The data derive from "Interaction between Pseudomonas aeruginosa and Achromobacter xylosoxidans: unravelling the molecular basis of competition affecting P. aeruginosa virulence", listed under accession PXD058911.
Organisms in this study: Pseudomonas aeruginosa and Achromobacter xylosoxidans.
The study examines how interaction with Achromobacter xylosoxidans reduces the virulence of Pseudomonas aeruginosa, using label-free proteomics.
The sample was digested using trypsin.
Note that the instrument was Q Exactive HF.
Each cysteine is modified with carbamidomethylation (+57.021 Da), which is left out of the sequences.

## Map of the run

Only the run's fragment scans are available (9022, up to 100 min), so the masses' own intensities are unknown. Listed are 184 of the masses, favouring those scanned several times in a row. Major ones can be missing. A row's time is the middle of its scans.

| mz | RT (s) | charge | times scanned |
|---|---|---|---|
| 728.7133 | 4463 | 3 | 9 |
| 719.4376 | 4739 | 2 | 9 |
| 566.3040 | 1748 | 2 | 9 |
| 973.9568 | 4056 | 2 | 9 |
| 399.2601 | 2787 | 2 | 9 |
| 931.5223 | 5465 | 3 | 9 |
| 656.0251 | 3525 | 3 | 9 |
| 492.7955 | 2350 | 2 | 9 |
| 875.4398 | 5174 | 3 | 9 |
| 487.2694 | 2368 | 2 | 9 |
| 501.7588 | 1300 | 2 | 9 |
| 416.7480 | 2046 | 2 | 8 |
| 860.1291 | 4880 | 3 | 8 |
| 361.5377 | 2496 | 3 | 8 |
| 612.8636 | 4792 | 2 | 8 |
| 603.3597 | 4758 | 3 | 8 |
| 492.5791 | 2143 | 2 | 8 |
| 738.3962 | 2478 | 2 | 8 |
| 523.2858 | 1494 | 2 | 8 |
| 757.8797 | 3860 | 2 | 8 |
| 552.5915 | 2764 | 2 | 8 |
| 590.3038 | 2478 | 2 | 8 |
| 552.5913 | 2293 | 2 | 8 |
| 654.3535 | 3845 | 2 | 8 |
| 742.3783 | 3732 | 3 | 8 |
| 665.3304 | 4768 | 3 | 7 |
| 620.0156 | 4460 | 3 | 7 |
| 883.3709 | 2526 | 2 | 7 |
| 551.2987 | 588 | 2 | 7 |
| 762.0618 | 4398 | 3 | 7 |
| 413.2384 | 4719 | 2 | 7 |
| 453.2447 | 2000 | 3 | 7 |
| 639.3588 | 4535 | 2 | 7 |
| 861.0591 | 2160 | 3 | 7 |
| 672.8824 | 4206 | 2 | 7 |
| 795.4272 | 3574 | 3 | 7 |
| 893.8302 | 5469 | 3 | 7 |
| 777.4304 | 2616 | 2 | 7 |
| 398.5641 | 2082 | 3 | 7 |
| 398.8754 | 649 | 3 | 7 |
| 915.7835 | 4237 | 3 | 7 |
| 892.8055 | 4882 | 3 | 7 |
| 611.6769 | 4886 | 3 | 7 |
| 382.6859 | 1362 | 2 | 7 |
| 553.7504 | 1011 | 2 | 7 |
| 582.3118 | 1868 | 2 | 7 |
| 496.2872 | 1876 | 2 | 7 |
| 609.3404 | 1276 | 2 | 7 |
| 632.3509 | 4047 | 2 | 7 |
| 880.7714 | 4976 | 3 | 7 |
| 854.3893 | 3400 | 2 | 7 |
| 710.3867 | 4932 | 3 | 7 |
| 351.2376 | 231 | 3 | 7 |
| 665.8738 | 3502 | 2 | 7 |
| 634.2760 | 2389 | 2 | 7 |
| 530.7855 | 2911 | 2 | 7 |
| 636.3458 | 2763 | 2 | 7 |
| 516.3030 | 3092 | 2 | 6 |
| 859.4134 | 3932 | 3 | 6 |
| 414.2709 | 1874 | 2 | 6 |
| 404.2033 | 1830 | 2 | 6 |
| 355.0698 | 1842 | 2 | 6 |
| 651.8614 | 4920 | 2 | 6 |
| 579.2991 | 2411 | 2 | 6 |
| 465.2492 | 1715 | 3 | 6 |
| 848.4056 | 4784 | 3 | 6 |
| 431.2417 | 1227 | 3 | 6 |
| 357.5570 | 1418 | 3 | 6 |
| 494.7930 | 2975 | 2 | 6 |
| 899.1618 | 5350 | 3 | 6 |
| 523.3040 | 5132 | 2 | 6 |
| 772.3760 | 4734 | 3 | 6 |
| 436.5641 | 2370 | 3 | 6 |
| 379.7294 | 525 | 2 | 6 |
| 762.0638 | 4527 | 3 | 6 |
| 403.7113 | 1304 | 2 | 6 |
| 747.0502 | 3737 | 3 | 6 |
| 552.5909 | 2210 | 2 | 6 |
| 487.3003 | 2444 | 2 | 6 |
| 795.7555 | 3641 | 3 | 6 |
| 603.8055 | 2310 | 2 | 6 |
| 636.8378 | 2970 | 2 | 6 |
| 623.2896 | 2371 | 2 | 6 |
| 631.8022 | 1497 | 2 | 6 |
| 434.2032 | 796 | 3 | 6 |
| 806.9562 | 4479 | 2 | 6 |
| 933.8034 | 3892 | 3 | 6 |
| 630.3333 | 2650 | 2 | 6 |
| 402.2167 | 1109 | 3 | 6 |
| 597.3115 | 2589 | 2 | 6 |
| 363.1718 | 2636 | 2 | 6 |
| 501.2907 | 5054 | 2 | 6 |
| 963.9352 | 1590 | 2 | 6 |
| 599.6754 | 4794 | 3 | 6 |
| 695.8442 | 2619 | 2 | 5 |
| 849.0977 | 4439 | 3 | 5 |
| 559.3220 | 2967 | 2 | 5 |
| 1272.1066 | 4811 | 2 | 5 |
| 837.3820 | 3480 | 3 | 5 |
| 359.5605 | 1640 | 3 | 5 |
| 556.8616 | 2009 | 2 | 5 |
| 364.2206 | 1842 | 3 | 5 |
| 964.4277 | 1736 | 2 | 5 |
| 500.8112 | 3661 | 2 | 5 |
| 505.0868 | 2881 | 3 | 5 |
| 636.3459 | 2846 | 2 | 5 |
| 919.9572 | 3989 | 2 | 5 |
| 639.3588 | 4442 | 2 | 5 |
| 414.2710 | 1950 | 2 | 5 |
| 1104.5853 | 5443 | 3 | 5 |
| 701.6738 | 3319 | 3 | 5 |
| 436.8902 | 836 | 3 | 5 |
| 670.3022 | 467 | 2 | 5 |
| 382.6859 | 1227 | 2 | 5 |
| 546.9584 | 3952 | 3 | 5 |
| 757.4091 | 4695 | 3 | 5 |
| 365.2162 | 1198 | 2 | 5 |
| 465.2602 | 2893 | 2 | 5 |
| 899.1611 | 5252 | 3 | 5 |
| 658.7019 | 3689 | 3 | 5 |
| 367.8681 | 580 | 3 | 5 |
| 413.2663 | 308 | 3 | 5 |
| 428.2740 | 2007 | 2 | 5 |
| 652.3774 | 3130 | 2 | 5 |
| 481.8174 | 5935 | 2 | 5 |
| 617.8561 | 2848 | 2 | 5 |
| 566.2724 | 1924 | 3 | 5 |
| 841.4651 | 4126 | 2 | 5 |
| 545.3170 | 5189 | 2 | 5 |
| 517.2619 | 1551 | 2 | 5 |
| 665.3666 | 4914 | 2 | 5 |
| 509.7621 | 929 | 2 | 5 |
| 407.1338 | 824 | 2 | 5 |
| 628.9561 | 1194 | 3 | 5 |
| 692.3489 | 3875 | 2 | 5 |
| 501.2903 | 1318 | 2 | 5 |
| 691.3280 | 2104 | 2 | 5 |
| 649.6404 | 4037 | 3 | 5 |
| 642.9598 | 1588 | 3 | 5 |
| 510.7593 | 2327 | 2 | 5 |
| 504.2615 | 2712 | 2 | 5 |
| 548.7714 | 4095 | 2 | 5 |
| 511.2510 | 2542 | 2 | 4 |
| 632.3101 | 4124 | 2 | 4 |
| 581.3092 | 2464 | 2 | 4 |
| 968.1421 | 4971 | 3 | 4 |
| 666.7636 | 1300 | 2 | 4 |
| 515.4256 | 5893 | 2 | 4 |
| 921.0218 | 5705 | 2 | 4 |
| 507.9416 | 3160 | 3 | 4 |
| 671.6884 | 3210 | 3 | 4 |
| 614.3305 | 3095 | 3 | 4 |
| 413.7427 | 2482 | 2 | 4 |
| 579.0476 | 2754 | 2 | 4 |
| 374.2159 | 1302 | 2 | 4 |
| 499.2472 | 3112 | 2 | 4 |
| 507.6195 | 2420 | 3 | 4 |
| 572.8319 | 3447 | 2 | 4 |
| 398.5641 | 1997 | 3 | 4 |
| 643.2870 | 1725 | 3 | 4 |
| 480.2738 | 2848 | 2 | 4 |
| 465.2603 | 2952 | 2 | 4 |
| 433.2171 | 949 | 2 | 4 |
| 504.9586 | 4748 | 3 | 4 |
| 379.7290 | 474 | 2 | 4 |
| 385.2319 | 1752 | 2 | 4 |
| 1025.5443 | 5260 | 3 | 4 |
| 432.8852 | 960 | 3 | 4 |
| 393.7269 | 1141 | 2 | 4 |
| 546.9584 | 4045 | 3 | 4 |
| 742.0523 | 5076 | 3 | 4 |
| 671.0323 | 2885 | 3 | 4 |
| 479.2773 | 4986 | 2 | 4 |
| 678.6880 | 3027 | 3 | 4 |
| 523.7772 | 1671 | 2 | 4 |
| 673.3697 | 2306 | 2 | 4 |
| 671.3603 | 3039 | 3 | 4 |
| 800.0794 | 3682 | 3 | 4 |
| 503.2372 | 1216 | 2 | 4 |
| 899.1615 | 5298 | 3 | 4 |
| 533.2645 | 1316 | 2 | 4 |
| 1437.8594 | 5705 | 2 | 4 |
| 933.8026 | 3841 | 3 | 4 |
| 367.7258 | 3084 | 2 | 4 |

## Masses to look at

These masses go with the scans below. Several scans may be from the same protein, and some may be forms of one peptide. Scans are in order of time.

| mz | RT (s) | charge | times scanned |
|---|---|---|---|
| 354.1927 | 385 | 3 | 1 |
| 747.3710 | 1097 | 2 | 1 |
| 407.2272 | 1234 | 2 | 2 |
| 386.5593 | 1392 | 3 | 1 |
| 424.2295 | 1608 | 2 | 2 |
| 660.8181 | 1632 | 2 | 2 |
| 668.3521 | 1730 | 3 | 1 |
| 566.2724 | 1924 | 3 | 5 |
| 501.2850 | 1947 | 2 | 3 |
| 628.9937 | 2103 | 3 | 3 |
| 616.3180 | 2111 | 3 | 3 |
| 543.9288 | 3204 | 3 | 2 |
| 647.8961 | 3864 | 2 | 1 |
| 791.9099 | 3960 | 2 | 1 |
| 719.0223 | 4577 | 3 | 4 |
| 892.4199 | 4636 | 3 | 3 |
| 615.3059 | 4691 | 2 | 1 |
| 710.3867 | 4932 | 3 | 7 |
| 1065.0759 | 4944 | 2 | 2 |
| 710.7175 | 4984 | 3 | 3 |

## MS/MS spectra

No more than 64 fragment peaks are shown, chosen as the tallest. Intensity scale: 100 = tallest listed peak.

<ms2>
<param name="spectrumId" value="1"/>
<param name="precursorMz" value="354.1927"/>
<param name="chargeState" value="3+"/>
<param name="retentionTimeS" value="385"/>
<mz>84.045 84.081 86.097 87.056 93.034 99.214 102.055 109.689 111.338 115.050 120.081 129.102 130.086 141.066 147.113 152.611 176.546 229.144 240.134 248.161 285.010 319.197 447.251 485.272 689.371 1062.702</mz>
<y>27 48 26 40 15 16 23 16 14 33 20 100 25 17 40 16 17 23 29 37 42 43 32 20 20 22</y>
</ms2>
Rank 1: GGEKIEGAATK
ID confidence: 0.99
Protein: Entericidin (AL504_10680, A0A0D6GUP3, Alcaligenes xylosoxydans)
Peak assignments: 84.045 E-H2O immonium; 84.081 K-NH3 immonium; 86.097 L/I immonium; 87.056 a2; 102.055 E immonium; 115.050 b2; 129.102 y1-H2O; 130.086 y1-NH3; 147.113 y1; 248.161 y2; 319.197 y3; 447.251 y5; 485.272 b5; 689.371 y7

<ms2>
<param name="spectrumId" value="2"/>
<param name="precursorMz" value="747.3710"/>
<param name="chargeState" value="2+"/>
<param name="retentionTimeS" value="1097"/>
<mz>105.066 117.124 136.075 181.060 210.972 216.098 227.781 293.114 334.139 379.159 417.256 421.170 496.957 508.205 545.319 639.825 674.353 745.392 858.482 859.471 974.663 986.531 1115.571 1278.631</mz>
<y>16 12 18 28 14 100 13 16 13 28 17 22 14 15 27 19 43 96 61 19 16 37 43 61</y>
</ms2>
Rank 1: SQYEQLAEQNRK
ID confidence: 0.99
Protein: Keratin, type I cytoskeletal 10 (KRT10, P13645, Homo sapiens) (or a close relative), a common contaminant
Peak assignments: 136.075 Y immonium; 216.098 b2; 293.114 internal-YE; 379.159 b3; 417.256 y3; 421.170 internal-QYE; 508.205 b4; 545.319 y4; 639.825 y10++; 674.353 y5; 745.392 y6; 858.482 y7; 986.531 y8; 1115.571 y9; 1278.631 y10

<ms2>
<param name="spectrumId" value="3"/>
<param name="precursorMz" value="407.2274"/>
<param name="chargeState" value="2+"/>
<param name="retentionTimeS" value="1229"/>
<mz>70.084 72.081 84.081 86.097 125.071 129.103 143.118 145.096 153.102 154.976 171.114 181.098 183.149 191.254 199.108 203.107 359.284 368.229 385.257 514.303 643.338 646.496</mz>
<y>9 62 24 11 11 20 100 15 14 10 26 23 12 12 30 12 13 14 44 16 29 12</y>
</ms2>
Rank 1: AVEEPLR
ID confidence: 0.60
Protein: Chaperonin GroEL (groL, A0A0D6IKY6, Alcaligenes xylosoxydans), if the peptide is right
Peak assignments: 72.081 V immonium; 86.097 L/I immonium; 143.118 a2; 153.102 b2-H2O; 171.114 b2; 368.229 y3-NH3; 385.257 y3; 514.303 y4; 643.338 y5

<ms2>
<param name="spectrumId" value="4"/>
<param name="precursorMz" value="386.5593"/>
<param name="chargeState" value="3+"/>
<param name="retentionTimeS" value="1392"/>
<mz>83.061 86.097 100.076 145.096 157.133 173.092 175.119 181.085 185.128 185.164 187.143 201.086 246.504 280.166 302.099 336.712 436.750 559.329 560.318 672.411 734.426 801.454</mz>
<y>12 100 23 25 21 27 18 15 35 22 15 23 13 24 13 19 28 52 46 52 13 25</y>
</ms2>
Rank 1: ATLAELGQAKR
ID confidence: 0.99
Protein: Chaperonin GroEL (groL, A0A0D6IKY6, Alcaligenes xylosoxydans)
Peak assignments: 86.097 L/I immonium; 145.096 a2; 157.133 internal-LA-CO; 173.092 b2; 175.119 y1; 185.128 internal-LA; 201.086 internal-AE; 280.166 y5++; 336.712 y6++; 436.750 y8++; 559.329 y5; 672.411 y6; 801.454 y7

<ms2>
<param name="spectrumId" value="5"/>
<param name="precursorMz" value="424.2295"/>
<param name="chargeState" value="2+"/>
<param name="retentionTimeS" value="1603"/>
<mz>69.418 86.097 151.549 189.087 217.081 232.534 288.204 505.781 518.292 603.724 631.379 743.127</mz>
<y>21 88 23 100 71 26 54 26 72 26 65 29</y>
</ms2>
Rank 1: SEITELR
ID confidence: 0.70
Protein: Keratin, type I cytoskeletal 10 (KRT10, P13645, Homo sapiens) (or a close relative), a common contaminant, if the peptide is right
Peak assignments: 86.097 L/I immonium; 189.087 a2; 217.081 b2; 288.204 y2; 518.292 y4; 631.379 y5

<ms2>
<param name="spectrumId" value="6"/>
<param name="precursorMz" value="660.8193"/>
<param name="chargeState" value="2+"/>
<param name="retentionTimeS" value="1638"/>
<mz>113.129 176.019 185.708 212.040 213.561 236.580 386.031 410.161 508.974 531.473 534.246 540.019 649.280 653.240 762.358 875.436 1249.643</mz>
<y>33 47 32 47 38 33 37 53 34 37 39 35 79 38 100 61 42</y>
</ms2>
Rank 1: ENTTIIDGAGDSK
ID confidence: 0.90
Protein: Chaperonin GroEL (groL, A0A0D6IKY6, Alcaligenes xylosoxydans)
Peak assignments: 534.246 y6; 649.280 y7; 762.358 y8; 875.436 y9

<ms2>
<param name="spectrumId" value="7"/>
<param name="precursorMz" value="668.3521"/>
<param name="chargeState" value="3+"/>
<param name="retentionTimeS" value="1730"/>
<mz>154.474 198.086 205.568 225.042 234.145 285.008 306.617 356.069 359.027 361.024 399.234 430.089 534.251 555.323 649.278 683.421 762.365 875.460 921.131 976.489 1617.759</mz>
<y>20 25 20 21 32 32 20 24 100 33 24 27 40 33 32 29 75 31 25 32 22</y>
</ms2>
Compared with scan 6, this peptide measures about 682.41 Da heavier. The peaks in common include that scan's y6, y7 and y8.
Rank 1: RIEVGKENTTIIDGAGDSK
ID confidence: 0.99
Protein: Chaperonin GroEL (groL, A0A0D6IKY6, Alcaligenes xylosoxydans)
Peak assignments: 234.145 y2; 399.234 b3; 534.251 y6; 555.323 b5; 649.278 y7; 683.421 b6; 762.365 y8; 875.460 y9; 976.489 y10

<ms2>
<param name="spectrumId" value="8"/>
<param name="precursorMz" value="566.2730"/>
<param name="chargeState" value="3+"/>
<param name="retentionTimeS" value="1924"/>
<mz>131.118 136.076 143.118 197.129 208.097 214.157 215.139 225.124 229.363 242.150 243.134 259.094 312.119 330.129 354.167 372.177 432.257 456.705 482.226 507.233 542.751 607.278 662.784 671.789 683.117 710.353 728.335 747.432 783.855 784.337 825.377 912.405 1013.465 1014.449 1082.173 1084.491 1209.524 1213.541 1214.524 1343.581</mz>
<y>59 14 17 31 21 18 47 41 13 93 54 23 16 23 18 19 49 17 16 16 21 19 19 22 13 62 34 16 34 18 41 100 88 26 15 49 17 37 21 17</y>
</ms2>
Rank 1: IQIEEATSDYDREK
ID confidence: 0.99
Protein: Chaperonin GroEL (groL, A0A0D6IKY6, Alcaligenes xylosoxydans)
Peak assignments: 136.076 Y immonium; 214.157 a2; 215.139 internal-IE-CO; 225.124 b2-NH3; 242.150 b2; 243.134 internal-IE; 259.094 internal-EE; 312.119 internal-EEA-H2O; 330.129 internal-EEA; 354.167 internal-IEE-H2O; 372.177 internal-IEE; 432.257 y3; 456.705 y7++; 507.233 y8++; 542.751 y9++; 607.278 y10++; 662.784 y11-H2O++; 671.789 y11++; 710.353 y5; 728.335 y12++; 783.855 y13-NH3++; 825.377 y6; 912.405 y7; 1013.465 y8; 1084.491 y9; 1213.541 y10

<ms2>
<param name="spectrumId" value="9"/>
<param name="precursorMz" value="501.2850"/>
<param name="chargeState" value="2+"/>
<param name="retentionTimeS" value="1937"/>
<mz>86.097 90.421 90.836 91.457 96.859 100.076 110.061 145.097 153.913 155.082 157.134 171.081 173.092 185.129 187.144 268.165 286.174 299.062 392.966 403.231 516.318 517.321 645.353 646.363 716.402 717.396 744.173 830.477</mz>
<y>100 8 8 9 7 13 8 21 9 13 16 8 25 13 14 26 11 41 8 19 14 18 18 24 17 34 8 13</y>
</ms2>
Against scan 4, this peptide measures about 156.10 Da lighter. Shared peaks include scan 4's b2. Shifted by that mass: scan 4's y5 to 403.231 (y4 here), y6 to 516.318 (y5 here), y7 to 645.353 (y6 here).
Rank 1: ATLAELGQAK
ID confidence: 0.99
Protein: Chaperonin GroEL (groL, A0A0D6IKY6, Alcaligenes xylosoxydans)
Peak assignments: 86.097 L/I immonium; 145.097 a2; 155.082 b2-H2O; 157.134 internal-LA-CO; 173.092 b2; 185.129 internal-LA; 268.165 b3-H2O; 286.174 b3; 403.231 y4; 516.318 y5; 645.353 y6; 716.402 y7

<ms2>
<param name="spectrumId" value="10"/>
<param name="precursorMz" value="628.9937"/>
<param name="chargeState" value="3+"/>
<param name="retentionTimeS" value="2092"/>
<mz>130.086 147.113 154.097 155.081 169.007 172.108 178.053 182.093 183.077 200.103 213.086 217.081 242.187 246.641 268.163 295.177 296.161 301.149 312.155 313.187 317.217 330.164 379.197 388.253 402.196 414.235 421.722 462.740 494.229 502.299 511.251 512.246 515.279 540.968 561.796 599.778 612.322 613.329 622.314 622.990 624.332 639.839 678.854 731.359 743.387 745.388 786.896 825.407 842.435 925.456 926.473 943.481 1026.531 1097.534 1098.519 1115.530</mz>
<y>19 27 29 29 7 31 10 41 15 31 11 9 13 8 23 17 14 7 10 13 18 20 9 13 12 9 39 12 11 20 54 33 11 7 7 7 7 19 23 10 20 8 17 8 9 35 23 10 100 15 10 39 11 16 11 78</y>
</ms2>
Rank 1: QAITDLKGDTPDQNAGIK
ID confidence: 0.99
Protein: Chaperonin GroEL (groL, A0A0D6IKY6, Alcaligenes xylosoxydans)
Peak assignments: 130.086 y1-NH3; 147.113 y1; 172.108 a2; 182.093 b2-H2O; 183.077 b2-NH3; 200.103 b2; 213.086 internal-PD; 217.081 internal-TD; 242.187 y2-H2O; 295.177 b3-H2O; 296.161 b3-NH3; 301.149 internal-KGD; 312.155 internal-ITD-H2O; 313.187 b3; 317.217 y3; 330.164 internal-ITD; 388.253 y4; 402.196 internal-KGDT; 414.235 b4; 421.722 y8++; 462.740 b9-H2O++; 502.299 y5; 511.251 b5-H2O; 561.796 b11-H2O++; 613.329 y6-NH3; 622.314 y12++; 622.990 precursor-H2O+++; 624.332 b6-H2O; 678.854 y13++; 745.388 y7; 786.896 y15++; 825.407 y8-NH3; 842.435 y8; 925.456 b9-NH3; 943.481 y9; 1115.530 y11

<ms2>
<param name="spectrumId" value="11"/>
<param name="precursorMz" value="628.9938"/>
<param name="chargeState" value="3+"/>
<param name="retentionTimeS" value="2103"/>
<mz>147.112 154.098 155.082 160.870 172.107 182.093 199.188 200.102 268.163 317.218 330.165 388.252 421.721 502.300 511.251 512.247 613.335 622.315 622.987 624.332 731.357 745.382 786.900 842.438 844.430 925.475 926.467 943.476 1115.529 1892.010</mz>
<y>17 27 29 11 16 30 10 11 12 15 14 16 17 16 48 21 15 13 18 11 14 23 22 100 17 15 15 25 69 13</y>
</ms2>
Same precursor as scan 10 and at about the same time. Recurring here: scan 10's y5, y7, y8, y8++, y9, y11, y12++ and y15++.
Rank 1: QAITDLKGDTPDQNAGIK
ID confidence: 0.99
Protein: Chaperonin GroEL (groL, A0A0D6IKY6, Alcaligenes xylosoxydans)
Peak assignments: 147.112 y1; 172.107 a2; 182.093 b2-H2O; 200.102 b2; 317.218 y3; 330.165 internal-ITD; 388.252 y4; 421.721 y8++; 502.300 y5; 511.251 b5-H2O; 613.335 y6-NH3; 622.315 y12++; 622.987 precursor-H2O+++; 624.332 b6-H2O; 745.382 y7; 786.900 y15++; 842.438 y8; 943.476 y9; 1115.529 y11

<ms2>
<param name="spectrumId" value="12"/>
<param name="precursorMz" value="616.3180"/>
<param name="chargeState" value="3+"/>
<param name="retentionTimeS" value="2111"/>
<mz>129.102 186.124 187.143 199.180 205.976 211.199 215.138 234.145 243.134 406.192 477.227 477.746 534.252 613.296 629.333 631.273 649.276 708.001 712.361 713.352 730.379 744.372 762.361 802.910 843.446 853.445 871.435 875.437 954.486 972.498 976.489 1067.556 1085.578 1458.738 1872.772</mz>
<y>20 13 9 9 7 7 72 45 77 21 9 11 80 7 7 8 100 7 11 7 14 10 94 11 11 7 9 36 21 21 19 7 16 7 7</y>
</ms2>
Compared with scan 7, this peptide measures about 156.10 Da lighter. Recurring here: scan 7's y2, y6, y7, y8 and y10. Moved by the same mass: that scan's b3 to 243.134 (b2 here).
Rank 1: IEVGKENTTIIDGAGDSK
ID confidence: 0.99
Protein: Chaperonin GroEL (groL, A0A0D6IKY6, Alcaligenes xylosoxydans)
Peak assignments: 129.102 y1-H2O; 186.124 internal-GK; 215.138 a2; 234.145 y2; 243.134 b2; 406.192 y4; 477.227 y5; 477.746 b9-H2O++; 534.252 y6; 631.273 y7-H2O; 649.276 y7; 712.361 b14-H2O++; 744.372 y15-H2O++; 762.361 y8; 802.910 y16++; 853.445 b8-H2O; 871.435 b8; 875.437 y9; 954.486 b9-H2O; 972.498 b9; 976.489 y10; 1067.556 b10-H2O; 1085.578 b10

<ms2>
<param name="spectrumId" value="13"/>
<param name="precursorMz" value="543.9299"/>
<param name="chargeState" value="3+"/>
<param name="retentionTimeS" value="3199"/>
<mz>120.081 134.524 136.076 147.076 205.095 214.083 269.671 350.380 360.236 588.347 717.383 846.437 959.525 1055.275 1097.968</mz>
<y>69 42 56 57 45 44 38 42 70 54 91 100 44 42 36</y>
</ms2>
Rank 1: SSGFYELEQ(+0.98)LDGKR
ID confidence: 0.90
Protein: Lipoprotein YgdI/YgdR-like SH3-like domain-containing protein (PA2453, Q9I129, Pseudomonas aeruginosa)
Peak assignments: 120.081 F immonium; 136.076 Y immonium; 147.076 a2; 214.083 b3-H2O; 360.236 y3; 588.347 y5; 717.383 y6; 846.437 y7; 959.525 y8

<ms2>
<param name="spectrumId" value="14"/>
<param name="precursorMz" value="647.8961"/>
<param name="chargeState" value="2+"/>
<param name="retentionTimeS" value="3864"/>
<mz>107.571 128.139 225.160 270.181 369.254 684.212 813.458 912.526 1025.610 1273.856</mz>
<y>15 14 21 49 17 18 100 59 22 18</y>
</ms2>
Rank 1: IGVIVGSGIGGLPR
ID confidence: 0.60
Protein: 3-oxoacyl-[acyl-carrier-protein] synthase 2 (fabF, A0A0D6GKG6, Alcaligenes xylosoxydans), if the peptide is right
Peak assignments: 270.181 b3; 813.458 y9; 912.526 y10; 1025.610 y11

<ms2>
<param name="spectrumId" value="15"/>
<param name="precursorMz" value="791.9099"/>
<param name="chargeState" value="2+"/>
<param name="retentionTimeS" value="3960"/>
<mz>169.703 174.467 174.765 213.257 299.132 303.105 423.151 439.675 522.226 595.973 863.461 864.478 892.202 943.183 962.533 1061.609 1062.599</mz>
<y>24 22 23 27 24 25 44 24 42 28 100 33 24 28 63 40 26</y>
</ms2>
Rank 1: SGYDVVVPSNSFLAK
ID confidence: 0.90
Protein: Putrescine-binding periplasmic protein SpuD (spuD, Q9I6J1, Pseudomonas aeruginosa)
Peak assignments: 423.151 b4; 522.226 b5; 863.461 y8; 962.533 y9; 1061.609 y10

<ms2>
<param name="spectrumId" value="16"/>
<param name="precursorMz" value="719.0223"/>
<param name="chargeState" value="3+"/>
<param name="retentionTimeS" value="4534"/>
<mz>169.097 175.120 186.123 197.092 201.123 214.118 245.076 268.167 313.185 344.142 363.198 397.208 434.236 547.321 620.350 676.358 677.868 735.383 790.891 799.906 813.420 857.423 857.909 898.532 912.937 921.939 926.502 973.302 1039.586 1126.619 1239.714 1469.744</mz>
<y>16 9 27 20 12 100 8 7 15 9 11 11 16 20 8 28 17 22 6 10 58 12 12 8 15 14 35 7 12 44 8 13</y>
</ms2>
Rank 1: no reliable match

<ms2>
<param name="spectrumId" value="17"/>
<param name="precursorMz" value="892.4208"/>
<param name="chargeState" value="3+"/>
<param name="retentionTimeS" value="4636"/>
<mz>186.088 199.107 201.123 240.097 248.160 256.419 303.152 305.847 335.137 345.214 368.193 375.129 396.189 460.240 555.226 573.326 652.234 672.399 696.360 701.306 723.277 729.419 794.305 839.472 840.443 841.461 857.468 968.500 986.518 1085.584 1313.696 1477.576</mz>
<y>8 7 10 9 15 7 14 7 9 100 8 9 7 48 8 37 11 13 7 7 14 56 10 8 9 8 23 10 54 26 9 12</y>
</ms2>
Rank 1: GNYGYNAATGEYTDLVEQGVLDPTK
ID confidence: 0.99
Protein: Chaperonin GroEL (groL, A0A0D6IKY6, Alcaligenes xylosoxydans)
Peak assignments: 186.088 internal-NA; 199.107 internal-PT; 248.160 y2; 335.137 b3; 345.214 y3; 375.129 b4-NH3; 460.240 y4; 555.226 b5; 573.326 y5; 652.234 b6-NH3; 672.399 y6; 723.277 b7-NH3; 729.419 y7; 794.305 b8-NH3; 839.472 y8-H2O; 840.443 y8-NH3; 857.468 y8; 968.500 y18++; 986.518 y9; 1085.584 y10; 1313.696 y12; 1477.576 b14

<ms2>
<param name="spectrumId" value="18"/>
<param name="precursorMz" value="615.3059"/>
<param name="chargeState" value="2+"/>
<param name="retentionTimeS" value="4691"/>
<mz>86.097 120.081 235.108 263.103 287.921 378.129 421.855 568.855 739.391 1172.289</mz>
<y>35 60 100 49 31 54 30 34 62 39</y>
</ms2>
Rank 1: DFDISAYISAK
ID confidence: 0.90
Protein: 3-oxoacyl-[acyl-carrier-protein] synthase 2 (fabF, A0A0D6GKG6, Alcaligenes xylosoxydans)
Peak assignments: 86.097 L/I immonium; 120.081 F immonium; 235.108 a2; 263.103 b2; 378.129 b3; 739.391 y7

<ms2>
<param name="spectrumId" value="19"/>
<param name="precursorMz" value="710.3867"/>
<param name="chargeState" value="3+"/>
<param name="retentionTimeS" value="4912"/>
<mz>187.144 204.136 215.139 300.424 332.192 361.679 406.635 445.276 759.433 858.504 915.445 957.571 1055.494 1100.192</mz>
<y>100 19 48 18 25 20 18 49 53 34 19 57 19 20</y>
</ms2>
Rank 1: TIVTNAGEEASVVVNTVLQGK
ID confidence: 0.90
Protein: Chaperonin GroEL (groL, A0A0D6IKY6, Alcaligenes xylosoxydans)
Peak assignments: 187.144 a2; 204.136 y2; 215.139 b2; 332.192 y3; 445.276 y4; 759.433 y7; 858.504 y8; 915.445 b9; 957.571 y9; 1055.494 b11-H2O

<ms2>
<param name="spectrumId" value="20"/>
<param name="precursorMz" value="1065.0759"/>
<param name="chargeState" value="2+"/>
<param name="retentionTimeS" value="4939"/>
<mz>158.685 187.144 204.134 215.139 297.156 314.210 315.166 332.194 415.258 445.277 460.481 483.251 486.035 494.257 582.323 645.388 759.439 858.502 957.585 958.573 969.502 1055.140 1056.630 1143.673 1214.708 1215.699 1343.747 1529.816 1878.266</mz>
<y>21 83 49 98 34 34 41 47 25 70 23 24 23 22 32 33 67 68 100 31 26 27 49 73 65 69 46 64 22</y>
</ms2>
Same neutral mass as scan 19, at another charge and at about the same time. Recurring here: that scan's b2, y2, y3, y4, y7, y8 and y9.
Rank 1: TIVTNAGEEASVVVNTVLQGK
ID confidence: 0.99
Protein: Chaperonin GroEL (groL, A0A0D6IKY6, Alcaligenes xylosoxydans)
Peak assignments: 187.144 a2; 204.134 y2; 215.139 b2; 314.210 b3; 315.166 y3-NH3; 332.194 y3; 415.258 b4; 445.277 y4; 582.323 b6-H2O; 645.388 y6; 759.439 y7; 858.502 y8; 957.585 y9; 1056.630 y10; 1143.673 y11; 1214.708 y12; 1343.747 y13; 1529.816 y15

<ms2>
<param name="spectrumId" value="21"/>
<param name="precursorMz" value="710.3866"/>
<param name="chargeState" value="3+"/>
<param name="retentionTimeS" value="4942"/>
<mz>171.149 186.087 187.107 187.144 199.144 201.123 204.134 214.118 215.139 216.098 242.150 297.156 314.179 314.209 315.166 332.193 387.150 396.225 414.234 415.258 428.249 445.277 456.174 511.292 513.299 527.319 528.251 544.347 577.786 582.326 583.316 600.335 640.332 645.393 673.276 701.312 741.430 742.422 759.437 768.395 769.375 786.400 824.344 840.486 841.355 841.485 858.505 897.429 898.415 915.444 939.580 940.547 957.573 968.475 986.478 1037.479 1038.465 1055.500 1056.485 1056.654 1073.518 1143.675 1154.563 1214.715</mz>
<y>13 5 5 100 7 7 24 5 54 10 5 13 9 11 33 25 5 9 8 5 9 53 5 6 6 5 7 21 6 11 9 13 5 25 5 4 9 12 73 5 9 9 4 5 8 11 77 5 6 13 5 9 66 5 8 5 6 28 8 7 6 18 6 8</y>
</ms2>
The same precursor as scan 19. The peaks in common include scan 19's b2, b9, y2, y3, y4, y7, y8 and y9.
Rank 1: TIVTNAGEEASVVVNTVLQGK
ID confidence: 0.99
Protein: Chaperonin GroEL (groL, A0A0D6IKY6, Alcaligenes xylosoxydans)
Peak assignments: 171.149 internal-VV-CO; 186.087 internal-NA; 187.107 y2-NH3; 187.144 a2; 199.144 internal-VV; 201.123 internal-VT; 204.134 y2; 214.118 internal-VN; 215.139 b2; 216.098 internal-TN; 242.150 internal-LQ; 314.209 b3; 315.166 y3-NH3; 332.193 y3; 387.150 internal-AGEE; 414.234 internal-VVNT; 415.258 b4; 428.249 y4-NH3; 445.277 y4; 511.292 b5-H2O; 527.319 y5-NH3; 544.347 y5; 582.326 b6-H2O; 600.335 b6; 640.332 b7-NH3; 645.393 y6; 741.430 y7-H2O; 759.437 y7; 768.395 b8-H2O; 769.375 b8-NH3; 786.400 b8; 841.485 y8-NH3; 858.505 y8; 897.429 b9-H2O; 898.415 b9-NH3; 915.444 b9; 940.547 y9-NH3; 957.573 y9; 968.475 b10-H2O; 986.478 b10; 1055.500 b11-H2O; 1056.485 b11-NH3; 1073.518 b11; 1143.675 y11; 1154.563 b12-H2O; 1214.715 y12

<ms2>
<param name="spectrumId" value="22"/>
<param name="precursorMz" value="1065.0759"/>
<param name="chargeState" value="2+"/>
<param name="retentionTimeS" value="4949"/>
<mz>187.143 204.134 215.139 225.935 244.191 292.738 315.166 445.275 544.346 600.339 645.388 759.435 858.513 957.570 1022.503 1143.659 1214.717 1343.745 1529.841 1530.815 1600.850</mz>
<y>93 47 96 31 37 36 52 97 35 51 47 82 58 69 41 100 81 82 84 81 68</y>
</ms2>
The same precursor as scan 20 and at about the same time. The peaks in common include that scan's y6, y7, y8, y9, y11, y12, y13 and y15.
Rank 1: TIVTNAGEEASVVVNTVLQGK
ID confidence: 0.99
Protein: Chaperonin GroEL (groL, A0A0D6IKY6, Alcaligenes xylosoxydans)
Peak assignments: 187.143 a2; 204.134 y2; 215.139 b2; 315.166 y3-NH3; 445.275 y4; 544.346 y5; 600.339 b6; 645.388 y6; 759.435 y7; 858.513 y8; 957.570 y9; 1143.659 y11; 1214.717 y12; 1343.745 y13; 1529.841 y15; 1600.850 y16

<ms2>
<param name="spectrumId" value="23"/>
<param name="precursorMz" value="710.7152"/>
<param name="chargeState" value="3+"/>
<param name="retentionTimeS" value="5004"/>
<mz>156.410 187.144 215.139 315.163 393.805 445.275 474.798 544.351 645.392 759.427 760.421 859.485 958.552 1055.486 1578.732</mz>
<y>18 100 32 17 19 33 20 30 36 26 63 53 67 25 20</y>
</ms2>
Relative to scan 19, this peptide measures about 0.99 Da heavier. Recurring here: scan 19's b2 and y4. Shifted by that mass: scan 19's y7 to 760.421, y8 to 859.485, y9 to 958.552.
Rank 1: TIVTNAGEEASVVVN(+0.98)TVLQGK
ID confidence: 0.90
Protein: Chaperonin GroEL (groL, A0A0D6IKY6, Alcaligenes xylosoxydans)
Peak assignments: 187.144 a2; 215.139 b2; 315.163 y3-NH3; 445.275 y4; 544.351 y5; 645.392 y6; 760.421 y7; 859.485 y8; 958.552 y9; 1055.486 b11-H2O

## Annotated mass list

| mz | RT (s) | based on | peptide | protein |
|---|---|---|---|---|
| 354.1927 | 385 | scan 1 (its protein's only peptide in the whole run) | GGEKIEGAATK | Entericidin (A0A0D6GUP3) (rests on one peptide) |
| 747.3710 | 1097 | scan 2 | SQYEQLAEQNRK | KRT10 of Homo sapiens (or a close relative), a contaminant |
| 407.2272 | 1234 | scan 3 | AVEEPLR (uncertain) | groL, if the peptide is right |
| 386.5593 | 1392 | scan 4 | ATLAELGQAKR | groL |
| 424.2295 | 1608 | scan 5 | SEITELR (uncertain) | KRT10 of Homo sapiens (or a close relative), a contaminant, if the peptide is right |
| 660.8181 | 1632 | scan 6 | ENTTIIDGAGDSK | groL |
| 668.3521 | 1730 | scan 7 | RIEVGKENTTIIDGAGDSK | groL |
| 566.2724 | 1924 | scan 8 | IQIEEATSDYDREK | groL |
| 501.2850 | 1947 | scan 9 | ATLAELGQAK | groL |
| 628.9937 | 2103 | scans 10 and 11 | QAITDLKGDTPDQNAGIK | groL |
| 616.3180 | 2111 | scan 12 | IEVGKENTTIIDGAGDSK | groL |
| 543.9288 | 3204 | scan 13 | SSGFYELEQ(+0.98)LDGKR | Lipoprotein YgdI/YgdR-like SH3-like domain-containing protein (Q9I129) |
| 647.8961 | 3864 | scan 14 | IGVIVGSGIGGLPR (uncertain) | fabF, if the peptide is right |
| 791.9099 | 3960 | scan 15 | SGYDVVVPSNSFLAK | spuD |
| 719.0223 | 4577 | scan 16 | unknown | - |
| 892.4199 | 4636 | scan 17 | GNYGYNAATGEYTDLVEQGVLDPTK | groL |
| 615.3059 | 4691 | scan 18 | DFDISAYISAK | fabF |
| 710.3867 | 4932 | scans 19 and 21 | TIVTNAGEEASVVVNTVLQGK | groL |
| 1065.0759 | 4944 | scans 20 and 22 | TIVTNAGEEASVVVNTVLQGK | groL |
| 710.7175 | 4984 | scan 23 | TIVTNAGEEASVVVN(+0.98)TVLQGK | groL |

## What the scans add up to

- Scans 4, 6, 7, 8, 9, 10, 11, 12, 17, 19, 20, 21, 22 and 23: 9 peptides of Chaperonin GroEL (groL, A0A0D6IKY6, Alcaligenes xylosoxydans). These scans cover residues 312-340, 351-364, 424-441 and 453-498 of its 546 residues. Scan 3 may belong here too.